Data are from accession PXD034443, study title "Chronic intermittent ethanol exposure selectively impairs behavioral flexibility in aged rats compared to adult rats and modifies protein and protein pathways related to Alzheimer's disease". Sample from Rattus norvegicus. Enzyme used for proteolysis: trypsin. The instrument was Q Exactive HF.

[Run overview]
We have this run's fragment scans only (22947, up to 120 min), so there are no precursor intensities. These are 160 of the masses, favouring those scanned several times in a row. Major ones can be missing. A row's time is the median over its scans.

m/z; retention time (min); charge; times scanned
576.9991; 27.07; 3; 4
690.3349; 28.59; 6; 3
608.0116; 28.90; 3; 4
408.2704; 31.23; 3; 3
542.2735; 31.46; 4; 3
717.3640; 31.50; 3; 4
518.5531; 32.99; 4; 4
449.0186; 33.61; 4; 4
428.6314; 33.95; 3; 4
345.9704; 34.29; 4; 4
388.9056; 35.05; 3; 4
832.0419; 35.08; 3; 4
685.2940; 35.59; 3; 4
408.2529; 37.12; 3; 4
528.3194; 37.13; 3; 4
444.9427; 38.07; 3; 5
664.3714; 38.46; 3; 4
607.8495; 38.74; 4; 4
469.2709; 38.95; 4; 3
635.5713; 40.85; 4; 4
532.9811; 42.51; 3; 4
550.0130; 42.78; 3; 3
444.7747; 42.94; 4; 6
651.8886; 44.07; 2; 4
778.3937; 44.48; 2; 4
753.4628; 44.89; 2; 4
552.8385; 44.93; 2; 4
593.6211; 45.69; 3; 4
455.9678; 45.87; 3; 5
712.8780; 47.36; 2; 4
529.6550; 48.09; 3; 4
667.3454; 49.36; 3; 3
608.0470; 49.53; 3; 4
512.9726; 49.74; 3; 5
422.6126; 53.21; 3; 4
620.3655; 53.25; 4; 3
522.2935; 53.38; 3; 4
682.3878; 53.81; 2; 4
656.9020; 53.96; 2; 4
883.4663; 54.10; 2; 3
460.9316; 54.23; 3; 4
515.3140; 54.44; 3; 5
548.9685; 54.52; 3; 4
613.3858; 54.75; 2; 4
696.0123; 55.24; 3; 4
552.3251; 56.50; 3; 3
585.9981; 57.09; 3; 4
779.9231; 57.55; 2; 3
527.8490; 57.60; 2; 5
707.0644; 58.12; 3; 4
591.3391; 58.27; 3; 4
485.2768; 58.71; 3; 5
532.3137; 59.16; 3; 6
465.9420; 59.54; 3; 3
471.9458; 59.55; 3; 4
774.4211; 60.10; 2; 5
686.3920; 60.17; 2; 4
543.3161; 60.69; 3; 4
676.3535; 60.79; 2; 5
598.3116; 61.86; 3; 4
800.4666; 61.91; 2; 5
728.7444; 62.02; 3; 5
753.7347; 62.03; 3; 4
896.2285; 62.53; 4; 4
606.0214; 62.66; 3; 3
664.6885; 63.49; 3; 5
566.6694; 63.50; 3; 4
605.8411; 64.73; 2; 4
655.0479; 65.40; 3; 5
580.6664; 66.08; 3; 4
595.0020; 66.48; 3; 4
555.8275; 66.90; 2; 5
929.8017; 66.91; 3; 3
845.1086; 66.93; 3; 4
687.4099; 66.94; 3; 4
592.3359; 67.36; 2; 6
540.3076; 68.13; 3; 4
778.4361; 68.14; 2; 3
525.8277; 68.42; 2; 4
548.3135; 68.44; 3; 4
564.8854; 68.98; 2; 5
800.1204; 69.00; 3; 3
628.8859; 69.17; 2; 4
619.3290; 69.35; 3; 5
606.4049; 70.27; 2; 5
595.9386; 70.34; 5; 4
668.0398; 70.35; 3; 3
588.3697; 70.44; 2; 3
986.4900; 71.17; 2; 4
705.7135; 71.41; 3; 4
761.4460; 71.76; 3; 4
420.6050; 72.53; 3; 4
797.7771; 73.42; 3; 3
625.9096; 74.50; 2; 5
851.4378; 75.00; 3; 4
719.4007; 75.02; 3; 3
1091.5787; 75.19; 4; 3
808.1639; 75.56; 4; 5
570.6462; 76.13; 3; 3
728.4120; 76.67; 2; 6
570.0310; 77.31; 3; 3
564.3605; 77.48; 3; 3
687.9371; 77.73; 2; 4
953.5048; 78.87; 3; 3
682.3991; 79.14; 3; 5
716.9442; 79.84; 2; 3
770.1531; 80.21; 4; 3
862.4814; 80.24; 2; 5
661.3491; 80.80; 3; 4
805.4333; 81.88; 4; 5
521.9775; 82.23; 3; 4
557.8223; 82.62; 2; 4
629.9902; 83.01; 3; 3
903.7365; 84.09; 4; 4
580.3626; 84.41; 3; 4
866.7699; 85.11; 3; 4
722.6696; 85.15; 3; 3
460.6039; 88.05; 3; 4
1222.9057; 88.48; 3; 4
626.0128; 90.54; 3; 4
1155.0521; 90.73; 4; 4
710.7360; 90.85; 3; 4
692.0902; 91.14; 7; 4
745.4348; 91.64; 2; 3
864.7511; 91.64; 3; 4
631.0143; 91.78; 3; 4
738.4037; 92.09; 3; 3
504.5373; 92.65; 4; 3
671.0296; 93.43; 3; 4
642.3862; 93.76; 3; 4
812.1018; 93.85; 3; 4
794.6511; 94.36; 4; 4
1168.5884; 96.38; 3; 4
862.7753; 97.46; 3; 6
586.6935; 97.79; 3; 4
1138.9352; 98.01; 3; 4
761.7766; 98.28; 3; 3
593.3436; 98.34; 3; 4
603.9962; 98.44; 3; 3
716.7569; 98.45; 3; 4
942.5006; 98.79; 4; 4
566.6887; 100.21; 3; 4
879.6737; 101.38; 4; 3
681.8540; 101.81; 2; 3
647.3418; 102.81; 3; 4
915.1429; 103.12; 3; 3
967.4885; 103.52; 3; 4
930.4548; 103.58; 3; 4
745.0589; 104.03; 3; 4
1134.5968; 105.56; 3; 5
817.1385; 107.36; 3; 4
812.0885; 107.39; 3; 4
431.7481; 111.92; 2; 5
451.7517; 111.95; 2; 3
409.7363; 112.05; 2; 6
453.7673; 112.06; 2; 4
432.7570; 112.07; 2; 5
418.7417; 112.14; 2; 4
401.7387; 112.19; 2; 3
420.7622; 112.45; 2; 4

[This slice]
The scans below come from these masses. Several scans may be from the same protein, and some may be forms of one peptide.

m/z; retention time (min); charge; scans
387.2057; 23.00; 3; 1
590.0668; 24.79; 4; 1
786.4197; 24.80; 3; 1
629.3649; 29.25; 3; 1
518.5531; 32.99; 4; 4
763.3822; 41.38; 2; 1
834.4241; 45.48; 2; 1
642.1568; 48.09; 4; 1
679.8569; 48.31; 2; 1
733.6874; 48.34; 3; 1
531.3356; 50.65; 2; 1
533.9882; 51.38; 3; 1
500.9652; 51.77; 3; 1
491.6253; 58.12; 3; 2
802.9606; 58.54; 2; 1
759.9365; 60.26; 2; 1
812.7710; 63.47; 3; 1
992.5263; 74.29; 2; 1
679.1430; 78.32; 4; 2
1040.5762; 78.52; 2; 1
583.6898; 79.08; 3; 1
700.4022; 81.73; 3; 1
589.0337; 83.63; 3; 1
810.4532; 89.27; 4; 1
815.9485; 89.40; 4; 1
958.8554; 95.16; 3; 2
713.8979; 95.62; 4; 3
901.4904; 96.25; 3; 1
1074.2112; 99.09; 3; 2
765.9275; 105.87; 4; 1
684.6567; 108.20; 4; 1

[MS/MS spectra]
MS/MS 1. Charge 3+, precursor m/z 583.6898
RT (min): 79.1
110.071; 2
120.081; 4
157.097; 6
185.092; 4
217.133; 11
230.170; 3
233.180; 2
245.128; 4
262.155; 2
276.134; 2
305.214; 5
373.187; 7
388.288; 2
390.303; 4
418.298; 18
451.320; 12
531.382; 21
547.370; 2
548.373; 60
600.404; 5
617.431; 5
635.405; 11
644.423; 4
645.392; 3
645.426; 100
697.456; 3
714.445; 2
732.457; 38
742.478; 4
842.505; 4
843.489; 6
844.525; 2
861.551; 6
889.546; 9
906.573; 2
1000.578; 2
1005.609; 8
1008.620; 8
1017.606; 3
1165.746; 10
Fragment ions:
ion	m/z
y1	451.320
y2	548.373
y3	635.405
y4	732.457
b1	418.298
b2	531.382
b3	645.426
b4	742.478
b5	889.546
b6	1017.606
y4-H2O	714.445
y5-H2O	842.505
y5-NH3	843.489
b6-NH3	1000.578
a1	390.303
a3	617.431
a5	861.551
int PS-CO	157.097
int PS	185.092
int PF-CO	217.133
int PF	245.128
int FQ	276.134
int PFQ	373.187
F immonium	120.081
intact tag	305.214
Proposed peptide: [TMTpro]-LLNPFQPSPK[TMTpro] (prob. 0.99)
Protein: BCL11 transcription factor B (Bcl11b, A0A0G2JTB3)

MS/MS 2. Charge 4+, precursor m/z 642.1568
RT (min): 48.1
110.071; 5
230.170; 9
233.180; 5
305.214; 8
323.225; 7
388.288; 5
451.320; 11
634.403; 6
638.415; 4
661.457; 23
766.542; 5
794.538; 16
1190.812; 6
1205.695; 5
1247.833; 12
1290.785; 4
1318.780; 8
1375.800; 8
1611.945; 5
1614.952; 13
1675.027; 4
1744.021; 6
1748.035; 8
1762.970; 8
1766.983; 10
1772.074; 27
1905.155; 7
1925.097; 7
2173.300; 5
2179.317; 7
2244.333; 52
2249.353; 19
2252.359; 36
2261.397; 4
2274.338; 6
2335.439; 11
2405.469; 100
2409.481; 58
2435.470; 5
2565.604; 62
Fragment ions:
ion	m/z
y1	451.320
y3	661.457
y5	1190.812
y6	1247.833
y10	1675.027
y11	1772.074
b2	794.538
b6	1205.695
b7	1318.780
b8	1375.800
b10	1905.155
a2	766.542
a7	1290.785
prec	2565.604
intact tag	305.214
Proposed peptide: [TMTpro]-GK[TMTpro]PPC[Carbamidomethyl]GLGPK[TMTpro]PLK[TMTpro] (prob. 0.99)
Protein: DnaJ homolog subfamily C member 16 (Dnajc16, Q5FVM7)

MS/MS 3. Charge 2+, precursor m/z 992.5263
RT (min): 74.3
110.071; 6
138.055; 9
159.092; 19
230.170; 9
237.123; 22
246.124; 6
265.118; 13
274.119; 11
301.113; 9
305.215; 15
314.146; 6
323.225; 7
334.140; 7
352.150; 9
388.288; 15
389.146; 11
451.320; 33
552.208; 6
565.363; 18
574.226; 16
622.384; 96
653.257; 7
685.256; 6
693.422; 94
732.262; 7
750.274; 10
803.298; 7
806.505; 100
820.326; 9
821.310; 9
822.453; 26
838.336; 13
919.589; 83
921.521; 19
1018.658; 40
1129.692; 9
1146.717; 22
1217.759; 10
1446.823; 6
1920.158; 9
Fragment ions:
ion	m/z
y1	451.320
y2	565.363
y3	622.384
y4	693.422
y5	806.505
y6	919.589
y7	1018.658
y8	1146.717
y9	1217.759
y11	1446.823
b2	265.118
b3	352.150
b5	653.257
b7	838.336
y8-NH3	1129.692
b3-H2O	334.140
b6-NH3	750.274
b7-H2O	820.326
b7-NH3	821.310
a2	237.123
int SW-CO	246.124
int SW	274.119
int DNA	301.113
int NAQ	314.146
int SWD	389.146
int YSWD	552.208
W immonium	159.092
intact tag	305.215
Proposed peptide: TYSWDNAQVILAGNK[TMTpro] (prob. 0.99)
Protein: Ras-related protein Rab-3C (Rab3c, P62824)

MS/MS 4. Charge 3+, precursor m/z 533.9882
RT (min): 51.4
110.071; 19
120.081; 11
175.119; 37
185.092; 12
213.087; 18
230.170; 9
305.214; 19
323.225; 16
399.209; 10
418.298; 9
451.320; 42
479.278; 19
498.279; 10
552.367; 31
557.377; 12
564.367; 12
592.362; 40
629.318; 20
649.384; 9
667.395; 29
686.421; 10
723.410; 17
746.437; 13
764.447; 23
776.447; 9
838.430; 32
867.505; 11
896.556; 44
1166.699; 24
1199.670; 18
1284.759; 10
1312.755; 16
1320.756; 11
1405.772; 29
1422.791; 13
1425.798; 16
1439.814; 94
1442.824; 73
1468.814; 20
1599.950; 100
Fragment ions:
ion	m/z
y1	175.119
y5	557.377
y6	686.421
y8	896.556
y10	1166.699
b8	1199.670
b9	1312.755
a9	1284.759
prec	1599.950
intact tag	305.214
Proposed peptide: [TMTpro]-ENRPLEVGLLR (prob. 0.99)
Protein: SH2 domain containing 3C (Predicted) (Sh2d3c, A6JU82)

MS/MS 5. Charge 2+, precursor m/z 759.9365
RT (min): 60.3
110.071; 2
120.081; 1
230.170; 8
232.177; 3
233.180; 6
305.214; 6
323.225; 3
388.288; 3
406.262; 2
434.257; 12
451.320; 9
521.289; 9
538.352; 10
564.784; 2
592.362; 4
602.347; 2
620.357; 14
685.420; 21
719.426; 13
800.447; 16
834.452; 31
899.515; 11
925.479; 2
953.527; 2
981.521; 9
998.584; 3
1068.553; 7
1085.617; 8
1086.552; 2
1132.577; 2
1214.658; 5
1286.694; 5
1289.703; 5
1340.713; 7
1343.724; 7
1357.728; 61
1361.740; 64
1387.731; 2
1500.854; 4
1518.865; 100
Fragment ions:
ion	m/z
y1	451.320
y2	538.352
y3	685.420
y4	800.447
y5	899.515
y6	998.584
y7	1085.617
b1	434.257
b2	521.289
b3	620.357
b4	719.426
b5	834.452
b6	981.521
b7	1068.553
b3-H2O	602.347
a1	406.262
a3	592.362
a6	953.527
prec	1518.865
F immonium	120.081
intact tag	305.214
Proposed peptide: [TMTpro]-ESVVDFSK[TMTpro] (prob. 0.99)
Protein: Glutamate receptor ionotropic, delta-1 (Grid1, Q62640)

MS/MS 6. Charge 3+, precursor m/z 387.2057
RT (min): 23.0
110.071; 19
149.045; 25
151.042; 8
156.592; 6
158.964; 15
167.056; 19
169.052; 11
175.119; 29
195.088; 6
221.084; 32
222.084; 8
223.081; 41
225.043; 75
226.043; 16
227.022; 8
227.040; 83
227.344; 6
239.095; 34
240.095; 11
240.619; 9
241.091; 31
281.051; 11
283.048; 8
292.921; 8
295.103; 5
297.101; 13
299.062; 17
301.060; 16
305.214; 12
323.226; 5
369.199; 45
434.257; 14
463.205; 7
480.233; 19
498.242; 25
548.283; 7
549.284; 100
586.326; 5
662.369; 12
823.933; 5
Fragment ions:
ion	m/z
y1	175.119
y2²⁺	156.592
y3	369.199
y4	498.242
b1	434.257
b2	549.284
b3	662.369
y4-H2O	480.233
y4-H2O²⁺	240.619
H immonium	110.071
intact tag	305.214
Proposed peptide: [TMTpro]-EDLEGHR (prob. 0.99)
Protein: Sodium-driven chloride bicarbonate exchanger (Slc4a10, Q80ZA5)

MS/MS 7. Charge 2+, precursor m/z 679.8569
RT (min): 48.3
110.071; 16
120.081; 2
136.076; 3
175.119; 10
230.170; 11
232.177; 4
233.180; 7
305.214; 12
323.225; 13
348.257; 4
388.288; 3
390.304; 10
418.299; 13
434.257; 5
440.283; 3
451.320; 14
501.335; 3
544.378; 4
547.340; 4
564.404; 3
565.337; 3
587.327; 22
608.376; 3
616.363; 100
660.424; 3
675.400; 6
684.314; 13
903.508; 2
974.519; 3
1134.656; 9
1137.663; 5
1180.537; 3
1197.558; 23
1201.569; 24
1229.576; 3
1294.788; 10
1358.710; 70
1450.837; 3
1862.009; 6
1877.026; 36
Fragment ions:
ion	m/z
y1	175.119
y5	684.314
b4	675.400
a1	348.257
prec	1358.710
Y immonium	136.076
intact tag	305.214
Proposed peptide: [TMTpro]-AALDMQSYR (prob. 0.90)
Protein: Sterile alpha motif domain containing 4B (Samd4b, A0A1W2Q6J6)

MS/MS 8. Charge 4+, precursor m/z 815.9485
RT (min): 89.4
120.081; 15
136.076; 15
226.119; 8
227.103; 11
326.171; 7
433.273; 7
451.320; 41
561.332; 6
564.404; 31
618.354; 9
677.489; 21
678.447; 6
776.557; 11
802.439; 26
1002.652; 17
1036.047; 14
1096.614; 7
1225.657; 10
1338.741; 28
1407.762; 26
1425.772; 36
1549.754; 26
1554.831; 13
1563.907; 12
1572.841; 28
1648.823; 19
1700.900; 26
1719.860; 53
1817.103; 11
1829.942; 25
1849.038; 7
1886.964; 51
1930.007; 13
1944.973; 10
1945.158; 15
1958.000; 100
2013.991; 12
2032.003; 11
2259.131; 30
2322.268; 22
Fragment ions:
ion	m/z
y1	451.320
y2	564.404
y3	677.489
y4	776.557
y6	1002.652
y14	1849.038
b1	433.273
b2	561.332
b3	618.354
b5	802.439
b12	1549.754
b13	1648.823
b14	1719.860
b16	1944.973
b17	2032.003
b19	2259.131
b17-H2O	2013.991
int PQ	226.119
int PE	227.103
int PEV	326.171
Proposed peptide: [TMTpro]-QQGPSPQGSQLDVAPQSLNPEVLLK[TMTpro] plus a sodium ion in place of a proton (+21.982 Da), site not determined (prob. 0.90)
Protein: Bcl2-like 13 (Bcl2l13, A0A8I6ABQ2)

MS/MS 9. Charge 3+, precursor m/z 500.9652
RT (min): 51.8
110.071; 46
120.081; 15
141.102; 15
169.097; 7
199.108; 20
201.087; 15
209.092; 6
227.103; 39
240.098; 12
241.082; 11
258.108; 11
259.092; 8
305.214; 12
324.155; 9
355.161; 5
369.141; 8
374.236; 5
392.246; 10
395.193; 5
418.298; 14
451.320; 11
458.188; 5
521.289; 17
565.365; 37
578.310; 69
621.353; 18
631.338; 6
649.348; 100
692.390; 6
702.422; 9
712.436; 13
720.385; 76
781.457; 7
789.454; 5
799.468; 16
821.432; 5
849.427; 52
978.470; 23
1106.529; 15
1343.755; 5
Fragment ions:
ion	m/z
y1	451.320
y3	702.422
y4	789.454
b1	418.298
b2	565.365
b3	712.436
b4	799.468
b4-H2O	781.457
H immonium	110.071
F immonium	120.081
intact tag	305.214
Proposed peptide: [TMTpro]-LFFSHNK[TMTpro] (prob. 0.99)
Protein: Volume-regulated anion channel subunit LRRC8C (Lrrc8c, Q498T9)

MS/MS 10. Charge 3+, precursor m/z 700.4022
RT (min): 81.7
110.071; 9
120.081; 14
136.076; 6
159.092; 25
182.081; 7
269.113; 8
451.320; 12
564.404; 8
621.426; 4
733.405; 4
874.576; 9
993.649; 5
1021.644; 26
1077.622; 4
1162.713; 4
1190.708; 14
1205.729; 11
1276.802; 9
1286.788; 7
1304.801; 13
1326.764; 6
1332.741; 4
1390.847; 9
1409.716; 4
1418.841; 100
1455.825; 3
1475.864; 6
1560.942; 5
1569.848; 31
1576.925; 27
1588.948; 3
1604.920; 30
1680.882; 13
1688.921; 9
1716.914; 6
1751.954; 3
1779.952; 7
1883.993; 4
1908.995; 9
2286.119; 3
Fragment ions:
ion	m/z
y1	182.081
y2	269.113
b2	874.576
b3	1021.644
b5	1205.729
b6	1304.801
b7	1418.841
b8	1604.920
b6-H2O	1286.788
a3	993.649
a6	1276.802
a7	1390.847
a8	1576.925
H immonium	110.071
F immonium	120.081
Y immonium	136.076
W immonium	159.092
Proposed peptide: [TMTpro]-K[TMTpro]HFPSVNWLISY (prob. 0.99)
Protein: V-type proton ATPase catalytic subunit A (Atp6v1a, A0A1W2Q641)

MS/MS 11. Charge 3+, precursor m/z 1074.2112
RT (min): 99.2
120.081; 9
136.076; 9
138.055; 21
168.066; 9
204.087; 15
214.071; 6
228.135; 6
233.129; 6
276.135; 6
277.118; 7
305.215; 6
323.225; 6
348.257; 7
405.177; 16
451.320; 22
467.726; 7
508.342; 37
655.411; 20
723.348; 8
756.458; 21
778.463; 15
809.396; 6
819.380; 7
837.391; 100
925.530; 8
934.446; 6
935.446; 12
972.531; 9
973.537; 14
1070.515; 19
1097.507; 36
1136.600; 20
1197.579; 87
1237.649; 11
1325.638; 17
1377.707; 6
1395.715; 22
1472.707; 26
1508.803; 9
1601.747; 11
Fragment ions:
ion	m/z
y1	451.320
y2	508.342
y3	655.411
y4	756.458
y6	972.531
b4	723.348
b5	837.391
b6	934.446
b7	1097.507
b5-H2O	819.380
a5	809.396
int VQ	228.135
int QF	276.135
int FE	277.118
int QFE	405.177
F immonium	120.081
Y immonium	136.076
intact tag	305.215
Proposed peptide: [TMTpro]-EDSSNPYVQFEILGTTYSETFGK[TMTpro] (prob. 0.90)
Protein: Glutamate receptor ionotropic, delta-1 (Grid1, Q62640)

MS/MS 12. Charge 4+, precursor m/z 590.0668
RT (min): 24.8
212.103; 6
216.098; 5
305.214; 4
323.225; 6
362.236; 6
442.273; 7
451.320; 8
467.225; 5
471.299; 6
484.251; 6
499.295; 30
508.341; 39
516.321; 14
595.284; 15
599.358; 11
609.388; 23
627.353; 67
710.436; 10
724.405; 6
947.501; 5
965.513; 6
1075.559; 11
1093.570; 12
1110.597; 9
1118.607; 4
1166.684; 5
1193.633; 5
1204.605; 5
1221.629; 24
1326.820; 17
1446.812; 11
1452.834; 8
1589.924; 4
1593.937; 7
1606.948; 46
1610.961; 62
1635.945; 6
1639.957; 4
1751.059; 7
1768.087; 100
Fragment ions:
ion	m/z
y1	451.320
y2	508.341
y3	609.388
y4	710.436
b1	362.236
b2	499.295
b3	627.353
b4	724.405
b7	965.513
b8	1093.570
b9	1221.629
y8-H2O	1118.607
b7-H2O	947.501
b8-H2O	1075.559
b9-NH3	1204.605
a2	471.299
a3	599.358
a9	1193.633
int PN	212.103
int SQ	216.098
int PPGSQ	467.225
int PPGSQQ	595.284
intact tag	305.214
Proposed peptide: [TMTpro]-GHQPPGSQQPNTNTTGK[TMTpro] (prob. 0.99)
Protein: ubiquitinyl hydrolase 1 (Usp31, D3ZU27)

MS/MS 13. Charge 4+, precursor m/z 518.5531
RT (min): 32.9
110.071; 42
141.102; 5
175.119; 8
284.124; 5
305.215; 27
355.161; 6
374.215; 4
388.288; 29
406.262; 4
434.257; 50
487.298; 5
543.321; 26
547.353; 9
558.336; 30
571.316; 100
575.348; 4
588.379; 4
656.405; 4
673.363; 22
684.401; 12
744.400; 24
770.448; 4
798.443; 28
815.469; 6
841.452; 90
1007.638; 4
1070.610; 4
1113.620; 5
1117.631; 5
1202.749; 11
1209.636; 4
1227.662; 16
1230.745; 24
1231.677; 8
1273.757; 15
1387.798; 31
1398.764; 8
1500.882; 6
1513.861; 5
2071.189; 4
Fragment ions:
ion	m/z
y1	175.119
y3	374.215
y4	487.298
y5	558.336
y6	673.363
y7	744.400
y8	841.452
y9	1273.757
y10	1387.798
y11	1500.882
b1	434.257
b2	571.316
b3	684.401
b4	798.443
b5	1230.745
b8	1513.861
a1	406.262
a2	543.321
a3	656.405
a4	770.448
a5	1202.749
prec	2071.189
int PAD	284.124
int PADA	355.161
int NK[TMTpro]	547.353
H immonium	110.071
intact tag	305.215
Proposed peptide: [TMTpro]-EHINK[TMTpro]PADAIQAR (prob. 0.99)
Protein: DnaJ homolog subfamily C member 16 (Dnajc16, Q5FVM7)

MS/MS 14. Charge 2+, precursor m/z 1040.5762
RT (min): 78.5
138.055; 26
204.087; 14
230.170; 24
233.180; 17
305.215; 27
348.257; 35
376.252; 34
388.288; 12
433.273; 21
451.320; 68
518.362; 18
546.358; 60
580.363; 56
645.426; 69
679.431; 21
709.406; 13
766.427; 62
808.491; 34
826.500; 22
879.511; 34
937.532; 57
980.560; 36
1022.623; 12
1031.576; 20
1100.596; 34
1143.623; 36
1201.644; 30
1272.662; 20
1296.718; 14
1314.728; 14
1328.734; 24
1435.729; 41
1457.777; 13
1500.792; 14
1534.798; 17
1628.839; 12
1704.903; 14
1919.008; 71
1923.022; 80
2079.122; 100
Fragment ions:
ion	m/z
y1	451.320
y2	580.363
y3	709.406
y4	766.427
y5	879.511
y6	980.560
y7	1143.623
y8	1272.662
y9	1435.729
y10	1534.798
y12	1704.903
b1	376.252
b2	433.273
b3	546.358
b4	645.426
b5	808.491
b6	937.532
b7	1100.596
b8	1201.644
b9	1314.728
b11	1500.792
b9-H2O	1296.718
a1	348.257
a3	518.362
prec-H2O²⁺	1031.576
intact tag	305.215
Proposed peptide: [TMTpro]-AGLVYEYTLGEEK[TMTpro] (prob. 0.99)
Protein: T-complex protein 1 subunit zeta (Cct6a, F7ELS2)

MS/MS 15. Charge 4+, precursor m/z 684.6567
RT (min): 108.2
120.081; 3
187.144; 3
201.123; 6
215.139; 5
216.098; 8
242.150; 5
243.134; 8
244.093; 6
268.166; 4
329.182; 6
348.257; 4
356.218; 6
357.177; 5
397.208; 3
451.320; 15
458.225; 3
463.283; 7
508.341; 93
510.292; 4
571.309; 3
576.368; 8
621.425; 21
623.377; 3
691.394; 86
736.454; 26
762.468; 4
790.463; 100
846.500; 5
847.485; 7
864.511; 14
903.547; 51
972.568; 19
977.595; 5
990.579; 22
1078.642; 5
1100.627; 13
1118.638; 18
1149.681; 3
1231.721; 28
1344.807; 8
Fragment ions:
ion	m/z
y1	451.320
y2	508.341
y3	621.425
y4	736.454
y5	864.511
y6	977.595
y7	1078.642
y8	1149.681
b2	463.283
b3	576.368
b4	691.394
b5	790.463
b6	903.547
b7	990.579
b8	1118.638
b9	1231.721
b10	1344.807
y5-H2O	846.500
y5-NH3	847.485
y9-NH3²⁺	623.377
b7-H2O	972.568
b8-H2O	1100.627
a5	762.468
int TL-CO	187.144
int LS	201.123
int TL	215.139
int SQ	216.098
int QI	242.150
int LE	243.134
int QD	244.093
int LSQ	329.182
int ILE	356.218
int LQD	357.177
int TLQD	458.225
Proposed peptide: [TMTpro]-SALDVLSQILELATLQDIGK[TMTpro] (prob. 0.99)
Protein: Huntingtin (Htt, P51111)

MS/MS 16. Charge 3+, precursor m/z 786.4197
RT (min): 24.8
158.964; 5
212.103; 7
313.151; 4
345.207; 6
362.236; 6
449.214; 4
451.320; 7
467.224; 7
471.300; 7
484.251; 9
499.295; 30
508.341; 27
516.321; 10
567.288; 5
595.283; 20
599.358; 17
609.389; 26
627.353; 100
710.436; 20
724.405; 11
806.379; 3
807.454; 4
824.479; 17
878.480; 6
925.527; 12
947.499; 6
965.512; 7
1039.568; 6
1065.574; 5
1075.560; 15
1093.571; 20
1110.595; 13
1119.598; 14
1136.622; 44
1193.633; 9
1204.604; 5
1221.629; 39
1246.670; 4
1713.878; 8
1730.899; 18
Same neutral mass as scan 12, in a different charge state and at about the same time. The peaks in common include scan 12's b4, b7, b8, b9, y1, y2, y3 and y4.
Fragment ions:
ion	m/z
y1	451.320
y2	508.341
y3	609.389
y4	710.436
y5	824.479
y6	925.527
y7	1039.568
y8	1136.622
y14	1730.899
b1	362.236
b2	499.295
b3	627.353
b4	724.405
b6	878.480
b7	965.512
b8	1093.571
b9	1221.629
y5-NH3	807.454
y8-NH3	1119.598
y9-H2O	1246.670
y14-NH3	1713.878
b7-H2O	947.499
b8-H2O	1075.560
b9-NH3	1204.604
a2	471.300
a3	599.358
a8	1065.574
a9	1193.633
int PN	212.103
int PNT	313.151
int PPGSQ	467.224
int PPGSQQ	595.283
Proposed peptide: [TMTpro]-GHQPPGSQQPNTNTTGK[TMTpro] (prob. 0.99)
Protein: ubiquitinyl hydrolase 1 (Usp31, D3ZU27)

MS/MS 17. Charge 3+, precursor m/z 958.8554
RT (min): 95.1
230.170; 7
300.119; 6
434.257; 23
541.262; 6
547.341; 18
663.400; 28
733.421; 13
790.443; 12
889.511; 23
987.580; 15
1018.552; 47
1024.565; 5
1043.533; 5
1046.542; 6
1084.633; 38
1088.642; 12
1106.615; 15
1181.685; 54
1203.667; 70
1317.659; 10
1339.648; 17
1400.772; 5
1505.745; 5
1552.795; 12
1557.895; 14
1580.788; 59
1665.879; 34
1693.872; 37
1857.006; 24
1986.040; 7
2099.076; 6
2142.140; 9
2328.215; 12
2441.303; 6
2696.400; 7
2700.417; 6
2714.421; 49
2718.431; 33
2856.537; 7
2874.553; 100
Fragment ions:
ion	m/z
y3	663.400
y6	987.580
y7	1084.633
y8	1181.685
y14	1857.006
y15	1986.040
y17	2142.140
y18	2328.215
y19	2441.303
b1	434.257
b2	547.341
b3	733.421
b4	790.443
b5	889.511
b6	1018.552
b9	1339.648
b11	1580.788
b12	1693.872
b16	2099.076
a11	1552.795
a12	1665.879
prec	2874.553
Proposed peptide: [TMTpro]-EIWGVEPSDLQIPPPNLPK[TMTpro]D + a sodium ion in place of a proton (+21.982 Da) (site open) (prob. 0.90)
Protein: Alpha-1,4 glucan phosphorylase (Pygb, A0A8I6G9W3)

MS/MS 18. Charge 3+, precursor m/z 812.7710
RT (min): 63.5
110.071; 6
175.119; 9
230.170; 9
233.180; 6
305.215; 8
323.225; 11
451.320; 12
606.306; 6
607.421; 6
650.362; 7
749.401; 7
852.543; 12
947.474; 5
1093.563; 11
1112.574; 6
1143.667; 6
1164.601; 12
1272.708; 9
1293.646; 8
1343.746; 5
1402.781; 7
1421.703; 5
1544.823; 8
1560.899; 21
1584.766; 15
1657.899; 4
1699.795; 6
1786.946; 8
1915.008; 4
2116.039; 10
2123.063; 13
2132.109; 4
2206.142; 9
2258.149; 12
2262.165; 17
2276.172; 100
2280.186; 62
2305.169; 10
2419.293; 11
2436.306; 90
Fragment ions:
ion	m/z
y1	175.119
y5	650.362
y9	1093.563
y10	1164.601
y11	1293.646
y12	1421.703
y13	1584.766
y14	1699.795
b2	852.543
b4	1143.667
b5	1272.708
b6	1343.746
b8	1544.823
b9	1657.899
b10	1786.946
b11	1915.008
prec	2436.306
intact tag	305.215
Proposed peptide: [TMTpro]-K[TMTpro]DYQEASNLEQFVTR (prob. 0.99)
Protein: N-terminal EF-hand calcium-binding protein 1 (Necab1, Q9ESB5)

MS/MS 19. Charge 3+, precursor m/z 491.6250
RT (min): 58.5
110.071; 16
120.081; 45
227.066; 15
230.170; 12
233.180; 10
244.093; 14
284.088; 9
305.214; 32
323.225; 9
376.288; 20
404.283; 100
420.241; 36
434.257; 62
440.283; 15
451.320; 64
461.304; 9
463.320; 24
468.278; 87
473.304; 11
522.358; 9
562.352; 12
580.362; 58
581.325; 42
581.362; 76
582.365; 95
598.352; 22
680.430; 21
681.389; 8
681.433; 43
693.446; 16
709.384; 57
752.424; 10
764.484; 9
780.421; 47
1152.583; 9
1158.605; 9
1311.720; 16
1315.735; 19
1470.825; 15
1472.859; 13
Fragment ions:
ion	m/z
y1	451.320
y2	580.362
y3	693.446
y4	764.484
b1	434.257
b2	581.325
b3	709.384
b4	780.421
y2-H2O	562.352
a3	681.389
a4	752.424
prec	1472.859
F immonium	120.081
intact tag	305.214
Proposed peptide: [TMTpro]-EFQALEK[TMTpro] (prob. 0.99)
Protein: Nucleosome assembly protein 1-like 5 (Nap1l5, Q5PPG6)

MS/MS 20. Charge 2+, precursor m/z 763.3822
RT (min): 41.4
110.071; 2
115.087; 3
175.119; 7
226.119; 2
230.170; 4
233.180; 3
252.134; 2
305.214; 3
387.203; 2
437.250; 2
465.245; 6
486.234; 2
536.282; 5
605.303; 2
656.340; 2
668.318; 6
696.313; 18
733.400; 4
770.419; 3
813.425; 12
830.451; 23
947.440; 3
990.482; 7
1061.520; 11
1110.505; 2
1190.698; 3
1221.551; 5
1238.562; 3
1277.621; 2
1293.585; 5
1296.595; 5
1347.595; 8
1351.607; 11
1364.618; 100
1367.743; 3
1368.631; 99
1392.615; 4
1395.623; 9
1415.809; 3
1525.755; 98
Fragment ions:
ion	m/z
y1	175.119
y7	733.400
y8	830.451
y9	990.482
y10	1061.520
b1	465.245
b2	536.282
b3	696.313
b6	947.440
b7	1110.505
b9	1238.562
y8-NH3	813.425
a1	437.250
a3	668.318
prec	1525.755
int PPG	252.134
int PPGYA	486.234
intact tag	305.214
Proposed peptide: [TMTpro]-C[Carbamidomethyl]AC[Carbamidomethyl]PPGYAGIR (prob. 0.99)
Protein: Netrin G2 (Ntng2, A0A8I5ZVI0)

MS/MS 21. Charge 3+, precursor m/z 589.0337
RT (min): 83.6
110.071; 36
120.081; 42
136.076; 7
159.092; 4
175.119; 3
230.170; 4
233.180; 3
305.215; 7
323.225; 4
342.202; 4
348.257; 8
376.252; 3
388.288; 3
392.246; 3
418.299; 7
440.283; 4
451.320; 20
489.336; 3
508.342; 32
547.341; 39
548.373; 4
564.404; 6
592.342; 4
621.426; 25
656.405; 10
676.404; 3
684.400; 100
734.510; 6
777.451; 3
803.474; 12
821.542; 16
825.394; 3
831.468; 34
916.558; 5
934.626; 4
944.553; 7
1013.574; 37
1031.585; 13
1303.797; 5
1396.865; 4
Fragment ions:
ion	m/z
y1	451.320
y2	508.342
y3	621.426
y4	734.510
y5	821.542
y6	934.626
b1	418.299
b2	547.341
b3	684.400
b4	831.468
b5	944.553
b6	1031.585
b6-H2O	1013.574
a3	656.405
a4	803.474
a5	916.558
H immonium	110.071
F immonium	120.081
intact tag	305.215
Proposed peptide: [TMTpro]-IEHFISILGK[TMTpro] (prob. 0.99)
Protein: Volume-regulated anion channel subunit LRRC8C (Lrrc8c, Q498T9) (or a close relative)

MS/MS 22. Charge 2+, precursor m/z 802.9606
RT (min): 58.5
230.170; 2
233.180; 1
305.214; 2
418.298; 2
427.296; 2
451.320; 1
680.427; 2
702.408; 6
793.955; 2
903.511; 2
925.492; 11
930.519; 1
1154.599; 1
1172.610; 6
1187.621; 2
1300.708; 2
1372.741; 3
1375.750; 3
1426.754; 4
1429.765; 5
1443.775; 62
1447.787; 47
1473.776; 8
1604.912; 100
Fragment ions:
ion	m/z
y1	451.320
y4	680.427
y8	1187.621
b1	418.298
b5	925.492
b8	1154.599
prec-H2O²⁺	793.955
prec	1604.912
intact tag	305.214
Proposed peptide: [TMTpro]-LQELDAASK[TMTpro] plus a sodium ion in place of a proton (+21.982 Da), site not determined (prob. 0.40)
Protein: Clathrin light chain B (Cltb, P08082), if the peptide is right

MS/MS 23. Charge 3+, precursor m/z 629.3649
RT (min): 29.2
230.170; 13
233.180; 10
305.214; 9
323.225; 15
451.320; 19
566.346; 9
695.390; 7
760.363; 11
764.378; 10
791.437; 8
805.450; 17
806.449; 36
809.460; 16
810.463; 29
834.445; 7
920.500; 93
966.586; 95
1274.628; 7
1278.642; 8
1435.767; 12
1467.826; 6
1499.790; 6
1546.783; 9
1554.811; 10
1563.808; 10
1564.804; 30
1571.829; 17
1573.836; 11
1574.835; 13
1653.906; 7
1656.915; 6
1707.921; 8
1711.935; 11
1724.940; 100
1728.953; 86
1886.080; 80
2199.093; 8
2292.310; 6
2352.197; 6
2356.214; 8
Fragment ions:
ion	m/z
y1	451.320
y2	566.346
y3	695.390
y6	920.500
y8	1467.826
b3	966.586
b8	1435.767
prec	1886.080
intact tag	305.214
Proposed peptide: [TMTpro]-NK[TMTpro]DPGAEDK[TMTpro] (prob. 0.99)
Protein: DnaJ homolog subfamily C member 16 (Dnajc16, Q5FVM7)

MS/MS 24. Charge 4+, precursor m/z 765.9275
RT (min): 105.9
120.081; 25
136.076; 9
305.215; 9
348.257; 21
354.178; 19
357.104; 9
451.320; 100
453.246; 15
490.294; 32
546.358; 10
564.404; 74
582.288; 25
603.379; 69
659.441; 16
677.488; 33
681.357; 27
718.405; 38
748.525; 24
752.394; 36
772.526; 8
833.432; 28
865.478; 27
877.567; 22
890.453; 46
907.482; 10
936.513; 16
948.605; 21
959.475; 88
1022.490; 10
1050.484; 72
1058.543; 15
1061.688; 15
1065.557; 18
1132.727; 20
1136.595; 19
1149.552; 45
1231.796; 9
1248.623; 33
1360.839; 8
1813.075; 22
Fragment ions:
ion	m/z
y1	451.320
y2	564.404
y3	677.488
y4	748.525
y5	877.567
y6	948.605
y7	1061.688
y8	1132.727
y9	1231.796
y10	1360.839
y16	1813.075
b2	490.294
b3	603.379
b4	718.405
b5	833.432
b6	890.453
b7	1050.484
b8	1149.552
b9	1248.623
a7	1022.490
int PGAGA	354.178
int PGAGAV	453.246
intact tag	305.215
Proposed peptide: [TMTpro]-NAIDDGC[Carbamidomethyl]VVPGAGAVEVALAEALIK[TMTpro] (prob. 0.99)
Protein: T-complex protein 1 subunit zeta (Cct6a, F7ELS2)

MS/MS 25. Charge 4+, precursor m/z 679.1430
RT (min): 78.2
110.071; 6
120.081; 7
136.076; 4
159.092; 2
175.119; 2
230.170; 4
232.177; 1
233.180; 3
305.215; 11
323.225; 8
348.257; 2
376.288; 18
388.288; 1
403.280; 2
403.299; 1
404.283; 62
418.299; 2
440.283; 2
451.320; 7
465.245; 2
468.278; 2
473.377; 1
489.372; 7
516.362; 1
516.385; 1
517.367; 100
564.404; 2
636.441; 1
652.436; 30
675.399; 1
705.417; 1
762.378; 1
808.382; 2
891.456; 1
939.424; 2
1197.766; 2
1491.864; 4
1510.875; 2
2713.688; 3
Fragment ions: nothing assigned
Proposed peptide: unknown

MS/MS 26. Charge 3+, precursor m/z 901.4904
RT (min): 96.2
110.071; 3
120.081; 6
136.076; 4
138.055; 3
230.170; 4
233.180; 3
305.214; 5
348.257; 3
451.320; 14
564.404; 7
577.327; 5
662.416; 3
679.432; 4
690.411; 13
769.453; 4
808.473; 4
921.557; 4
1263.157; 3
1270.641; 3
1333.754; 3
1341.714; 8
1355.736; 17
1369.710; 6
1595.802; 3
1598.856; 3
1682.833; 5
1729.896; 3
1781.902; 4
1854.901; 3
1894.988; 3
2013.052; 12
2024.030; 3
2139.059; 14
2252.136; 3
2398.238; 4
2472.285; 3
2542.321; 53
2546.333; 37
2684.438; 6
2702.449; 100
Fragment ions: nothing assigned
Proposed peptide: no confident match

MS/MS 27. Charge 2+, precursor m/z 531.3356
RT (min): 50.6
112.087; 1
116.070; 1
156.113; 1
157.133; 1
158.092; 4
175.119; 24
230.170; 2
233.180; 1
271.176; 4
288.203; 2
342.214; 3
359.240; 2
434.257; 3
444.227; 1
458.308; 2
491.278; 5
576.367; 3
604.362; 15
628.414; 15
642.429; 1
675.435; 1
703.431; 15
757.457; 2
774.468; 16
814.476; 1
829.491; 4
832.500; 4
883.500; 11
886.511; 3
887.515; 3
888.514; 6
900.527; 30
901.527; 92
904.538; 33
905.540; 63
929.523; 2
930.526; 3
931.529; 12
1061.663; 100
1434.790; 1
Fragment ions:
ion	m/z
y1	175.119
y2	288.203
y3	359.240
y4	458.308
y6	628.414
b1	434.257
b2	491.278
b3	604.362
b4	703.431
b5	774.468
y1-NH3	158.092
y2-NH3	271.176
y3-NH3	342.214
a3	576.367
a4	675.435
prec	1061.663
R-NH3 immonium	112.087
Proposed peptide: [TMTpro]-EGIVALR (prob. 0.99)
Protein: T-complex protein 1 subunit zeta (Cct6a, F7ELS2)

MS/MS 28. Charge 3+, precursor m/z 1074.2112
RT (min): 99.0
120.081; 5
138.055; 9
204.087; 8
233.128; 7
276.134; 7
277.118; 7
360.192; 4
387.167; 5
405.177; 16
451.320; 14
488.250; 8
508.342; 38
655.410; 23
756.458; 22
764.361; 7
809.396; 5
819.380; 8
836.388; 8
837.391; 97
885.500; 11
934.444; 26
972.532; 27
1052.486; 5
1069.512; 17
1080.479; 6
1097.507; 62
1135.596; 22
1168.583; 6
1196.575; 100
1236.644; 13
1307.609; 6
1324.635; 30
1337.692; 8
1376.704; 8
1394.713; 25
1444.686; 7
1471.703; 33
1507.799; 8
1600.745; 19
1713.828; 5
Same precursor as scan 11 and at about the same time. The peaks in common include that scan's b5, b6, b7, y1, y2, y3, y4 and y6.
Fragment ions:
ion	m/z
y1	451.320
y2	508.342
y3	655.410
y4	756.458
y5	885.500
y6	972.532
y7	1135.596
y8	1236.644
y9	1337.692
y10	1394.713
y11	1507.799
b5	837.391
b6	934.444
b7	1097.507
b8	1196.575
b9	1324.635
b10	1471.703
b11	1600.745
b12	1713.828
y10-H2O	1376.704
b5-H2O	819.380
b7-NH3	1080.479
b9-NH3	1307.609
a5	809.396
a7	1069.512
a8	1168.583
int QF	276.134
int FE	277.118
int PYV	360.192
int QFE-H2O	387.167
int QFE	405.177
int PYVQ	488.250
int PYVQFE	764.361
F immonium	120.081
Proposed peptide: [TMTpro]-EDSSNPYVQFEILGTTYSETFGK[TMTpro] (prob. 0.99)
Protein: Glutamate receptor ionotropic, delta-1 (Grid1, Q62640)

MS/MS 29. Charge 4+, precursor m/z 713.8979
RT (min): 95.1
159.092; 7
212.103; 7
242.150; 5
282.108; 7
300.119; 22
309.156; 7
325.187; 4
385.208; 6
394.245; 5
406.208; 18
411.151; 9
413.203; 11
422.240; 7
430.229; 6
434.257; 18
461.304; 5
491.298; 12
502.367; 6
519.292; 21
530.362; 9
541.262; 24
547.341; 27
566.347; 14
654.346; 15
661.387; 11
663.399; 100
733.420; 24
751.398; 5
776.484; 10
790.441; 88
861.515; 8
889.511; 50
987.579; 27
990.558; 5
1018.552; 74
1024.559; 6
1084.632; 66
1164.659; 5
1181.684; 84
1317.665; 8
Against scan 17, this peptide measures about 21.98 Da lighter. The peaks in common include that scan's b3, b4, b5, b6, y3, y6, y7 and y8. Shifted by that mass: that scan's b9 to 1317.665.
Fragment ions:
ion	m/z
y2	566.347
y3	663.399
y4	776.484
y6	987.579
y7	1084.632
y8	1181.684
b1	434.257
b2	547.341
b3	733.420
b4	790.441
b5	889.511
b6	1018.552
b9	1317.665
y8-NH3	1164.659
a5	861.515
a6	990.558
int PN	212.103
int LQ	242.150
int PSD-H2O	282.108
int PSD	300.119
int PPN	309.156
int PNL	325.187
int PPPN	406.208
int VEPS	413.203
int PPNL	422.240
int PK[TMTpro]-CO	502.367
int PPPNL	519.292
int PK[TMTpro]	530.362
int PSDLQ	541.262
int PSDLQI	654.346
W immonium	159.092
Proposed peptide: [TMTpro]-EIWGVEPSDLQIPPPNLPK[TMTpro]D (prob. 0.99)
Protein: Alpha-1,4 glucan phosphorylase (Pygb, A0A8I6G9W3)

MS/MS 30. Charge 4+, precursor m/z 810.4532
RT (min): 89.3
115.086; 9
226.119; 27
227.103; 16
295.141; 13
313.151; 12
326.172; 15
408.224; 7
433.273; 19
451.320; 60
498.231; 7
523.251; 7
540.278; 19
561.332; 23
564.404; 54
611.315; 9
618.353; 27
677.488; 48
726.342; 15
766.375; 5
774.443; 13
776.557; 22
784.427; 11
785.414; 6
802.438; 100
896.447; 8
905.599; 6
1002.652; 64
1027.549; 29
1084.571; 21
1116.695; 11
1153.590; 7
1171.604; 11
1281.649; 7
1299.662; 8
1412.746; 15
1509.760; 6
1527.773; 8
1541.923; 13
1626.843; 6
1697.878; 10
Compared with scan 8, the neutral mass is about 21.98 Da lighter. Shared peaks include that scan's b2, b3, b5, y1, y2, y3, y4 and y6. Moved by the same mass: scan 8's b12 to 1527.773, b13 to 1626.843, b14 to 1697.878.
Fragment ions:
ion	m/z
y1	451.320
y2	564.404
y3	677.488
y4	776.557
y5	905.599
y6	1002.652
y7	1116.695
y11	1541.923
b1	433.273
b2	561.332
b3	618.353
b5	802.438
b7	1027.549
b8	1084.571
b9	1171.604
b10	1299.662
b11	1412.746
b12	1527.773
b13	1626.843
b14	1697.878
b5-H2O	784.427
b5-NH3	785.414
b9-H2O	1153.590
b10-H2O	1281.649
b12-H2O	1509.760
a5	774.443
int PQ	226.119
int PE	227.103
int SPQ-H2O	295.141
int SPQ	313.151
int PEV	326.172
int PQGSQ	498.231
int PQSLN	540.278
int PQGSQL	611.315
Proposed peptide: [TMTpro]-QQGPSPQGSQLDVAPQSLNPEVLLK[TMTpro] (prob. 0.99)
Protein: Bcl2-like 13 (Bcl2l13, A0A8I6ABQ2)

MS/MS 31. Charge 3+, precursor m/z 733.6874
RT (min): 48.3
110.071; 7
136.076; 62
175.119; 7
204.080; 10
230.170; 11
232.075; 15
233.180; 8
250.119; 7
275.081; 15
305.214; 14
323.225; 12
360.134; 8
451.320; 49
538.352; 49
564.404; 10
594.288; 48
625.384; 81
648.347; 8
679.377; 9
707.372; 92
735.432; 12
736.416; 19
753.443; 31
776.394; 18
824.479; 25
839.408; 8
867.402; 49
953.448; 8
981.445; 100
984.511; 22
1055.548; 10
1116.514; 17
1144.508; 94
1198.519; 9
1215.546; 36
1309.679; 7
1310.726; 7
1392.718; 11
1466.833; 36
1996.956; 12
Fragment ions:
ion	m/z
y1	451.320
y2	538.352
y3	625.384
y4	753.443
y5	824.479
y6	984.511
y7	1055.548
b2	594.288
b3	707.372
b4	867.402
b5	981.445
b6	1144.508
b7	1215.546
y4-H2O	735.432
y4-NH3	736.416
b7-NH3	1198.519
a3	679.377
a4	839.408
a5	953.448
a6	1116.514
int AC[Carbamidomethyl]-CO	204.080
int AC[Carbamidomethyl]	232.075
int C[Carbamidomethyl]N	275.081
int C[Carbamidomethyl]AQ	360.134
Y immonium	136.076
intact tag	305.214
Proposed peptide: [TMTpro]-C[Carbamidomethyl]ELC[Carbamidomethyl]NYAC[Carbamidomethyl]AQSSK[TMTpro] (prob. 0.99)
Protein: BCL11 transcription factor B (Bcl11b, A0A0G2JTB3)

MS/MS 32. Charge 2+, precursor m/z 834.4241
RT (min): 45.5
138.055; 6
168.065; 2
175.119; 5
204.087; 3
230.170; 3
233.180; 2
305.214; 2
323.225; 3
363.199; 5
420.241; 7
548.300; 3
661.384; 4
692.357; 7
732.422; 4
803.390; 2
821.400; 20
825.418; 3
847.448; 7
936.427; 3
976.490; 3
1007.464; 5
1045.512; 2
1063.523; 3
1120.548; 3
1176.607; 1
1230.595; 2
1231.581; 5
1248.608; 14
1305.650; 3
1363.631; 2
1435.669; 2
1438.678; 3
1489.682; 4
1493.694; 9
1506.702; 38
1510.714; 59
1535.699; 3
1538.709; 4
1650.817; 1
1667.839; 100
Fragment ions:
ion	m/z
y1	175.119
y3	363.199
y6	692.357
y7	821.400
y8	936.427
y9	1007.464
y10	1120.548
y11	1248.608
b1	420.241
b2	548.300
b3	661.384
b4	732.422
b5	847.448
b6	976.490
b7	1063.523
b8	1176.607
b9	1305.650
y7-H2O	803.390
y11-H2O	1230.595
y11-NH3	1231.581
b7-H2O	1045.512
prec-H2O²⁺	825.418
prec	1667.839
intact tag	305.214
Proposed peptide: [TMTpro]-DQLADESLESTR (prob. 0.99)
Protein: Synaptosomal-associated protein 25 (Snap25, P60881)

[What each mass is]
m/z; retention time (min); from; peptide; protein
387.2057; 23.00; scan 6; [TMTpro]-EDLEGHR; Slc4a10
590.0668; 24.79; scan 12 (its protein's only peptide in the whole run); [TMTpro]-GHQPPGSQQPNTNTTGK[TMTpro]; Usp31 (rests on one peptide)
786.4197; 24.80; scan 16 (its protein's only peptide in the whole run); [TMTpro]-GHQPPGSQQPNTNTTGK[TMTpro]; Usp31 (rests on one peptide)
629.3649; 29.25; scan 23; [TMTpro]-NK[TMTpro]DPGAEDK[TMTpro]; Dnajc16
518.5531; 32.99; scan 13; [TMTpro]-EHINK[TMTpro]PADAIQAR; Dnajc16
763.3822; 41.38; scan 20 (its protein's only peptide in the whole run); [TMTpro]-C[Carbamidomethyl]AC[Carbamidomethyl]PPGYAGIR; Ntng2 (rests on one peptide)
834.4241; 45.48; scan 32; [TMTpro]-DQLADESLESTR; Snap25
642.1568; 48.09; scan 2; [TMTpro]-GK[TMTpro]PPC[Carbamidomethyl]GLGPK[TMTpro]PLK[TMTpro]; Dnajc16
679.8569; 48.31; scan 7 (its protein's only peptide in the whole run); [TMTpro]-AALDMQSYR; Samd4b (rests on one peptide)
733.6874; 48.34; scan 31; [TMTpro]-C[Carbamidomethyl]ELC[Carbamidomethyl]NYAC[Carbamidomethyl]AQSSK[TMTpro]; Bcl11b
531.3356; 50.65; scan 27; [TMTpro]-EGIVALR; Cct6a
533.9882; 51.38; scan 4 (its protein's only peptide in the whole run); [TMTpro]-ENRPLEVGLLR; Sh2d3c (rests on one peptide)
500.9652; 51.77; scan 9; [TMTpro]-LFFSHNK[TMTpro]; Lrrc8c
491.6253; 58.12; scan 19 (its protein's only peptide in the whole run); [TMTpro]-EFQALEK[TMTpro]; Nap1l5 (rests on one peptide)
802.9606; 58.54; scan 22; [TMTpro]-LQELDAASK[TMTpro] with a sodium ion in place of a proton (+21.982 Da) (unlocalised) (only a guess); Cltb, if the peptide is right
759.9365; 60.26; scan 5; [TMTpro]-ESVVDFSK[TMTpro]; Grid1
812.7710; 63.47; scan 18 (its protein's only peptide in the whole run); [TMTpro]-K[TMTpro]DYQEASNLEQFVTR; Necab1 (rests on one peptide)
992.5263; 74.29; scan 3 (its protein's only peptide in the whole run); TYSWDNAQVILAGNK[TMTpro]; Rab3c (rests on one peptide)
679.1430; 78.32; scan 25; unassigned; -
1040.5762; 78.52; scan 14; [TMTpro]-AGLVYEYTLGEEK[TMTpro]; Cct6a
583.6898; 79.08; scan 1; [TMTpro]-LLNPFQPSPK[TMTpro]; Bcl11b
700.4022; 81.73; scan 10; [TMTpro]-K[TMTpro]HFPSVNWLISY; Atp6v1a
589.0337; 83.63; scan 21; [TMTpro]-IEHFISILGK[TMTpro]; Lrrc8c (or a close relative)
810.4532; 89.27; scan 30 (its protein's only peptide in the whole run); [TMTpro]-QQGPSPQGSQLDVAPQSLNPEVLLK[TMTpro]; Bcl2l13 (rests on one peptide)
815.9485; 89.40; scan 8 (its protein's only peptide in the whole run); [TMTpro]-QQGPSPQGSQLDVAPQSLNPEVLLK[TMTpro] with a sodium ion in place of a proton (+21.982 Da); the site is not settled; Bcl2l13 (rests on one peptide)
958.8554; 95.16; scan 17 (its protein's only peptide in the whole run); [TMTpro]-EIWGVEPSDLQIPPPNLPK[TMTpro]D with a sodium ion in place of a proton (+21.982 Da); the site is not settled; Pygb (rests on one peptide)
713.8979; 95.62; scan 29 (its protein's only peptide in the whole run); [TMTpro]-EIWGVEPSDLQIPPPNLPK[TMTpro]D; Pygb (rests on one peptide)
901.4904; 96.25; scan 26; unassigned; -
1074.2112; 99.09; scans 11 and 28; [TMTpro]-EDSSNPYVQFEILGTTYSETFGK[TMTpro]; Grid1
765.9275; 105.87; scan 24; [TMTpro]-NAIDDGC[Carbamidomethyl]VVPGAGAVEVALAEALIK[TMTpro]; Cct6a
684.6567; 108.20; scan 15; [TMTpro]-SALDVLSQILELATLQDIGK[TMTpro]; Htt

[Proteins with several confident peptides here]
- Scans 1 and 31: 2 peptides of BCL11 transcription factor B (Bcl11b, A0A0G2JTB3). These scans cover residues 428-437 and 853-865 of its 921 residues.
- Scans 2, 13 and 23: 3 peptides of DnaJ homolog subfamily C member 16 (Dnajc16, Q5FVM7). These scans cover residues 61-69, 328-340 and 729-741 of its 771 residues.
- Scans 5, 11 and 28: 2 peptides of Glutamate receptor ionotropic, delta-1 (Grid1, Q62640). These scans cover residues 385-407 and 527-534 of its 1009 residues.
- Scans 9 and 21: 2 peptides of Volume-regulated anion channel subunit LRRC8C (Lrrc8c, Q498T9). These scans cover residues 155-164 and 665-671 of its 803 residues. 1 of the peptides could also come from a close relative.
- Scans 14, 24 and 27: 3 peptides of T-complex protein 1 subunit zeta (Cct6a, F7ELS2). These scans cover residues 308-314, 379-391 and 432-456 of its 563 residues.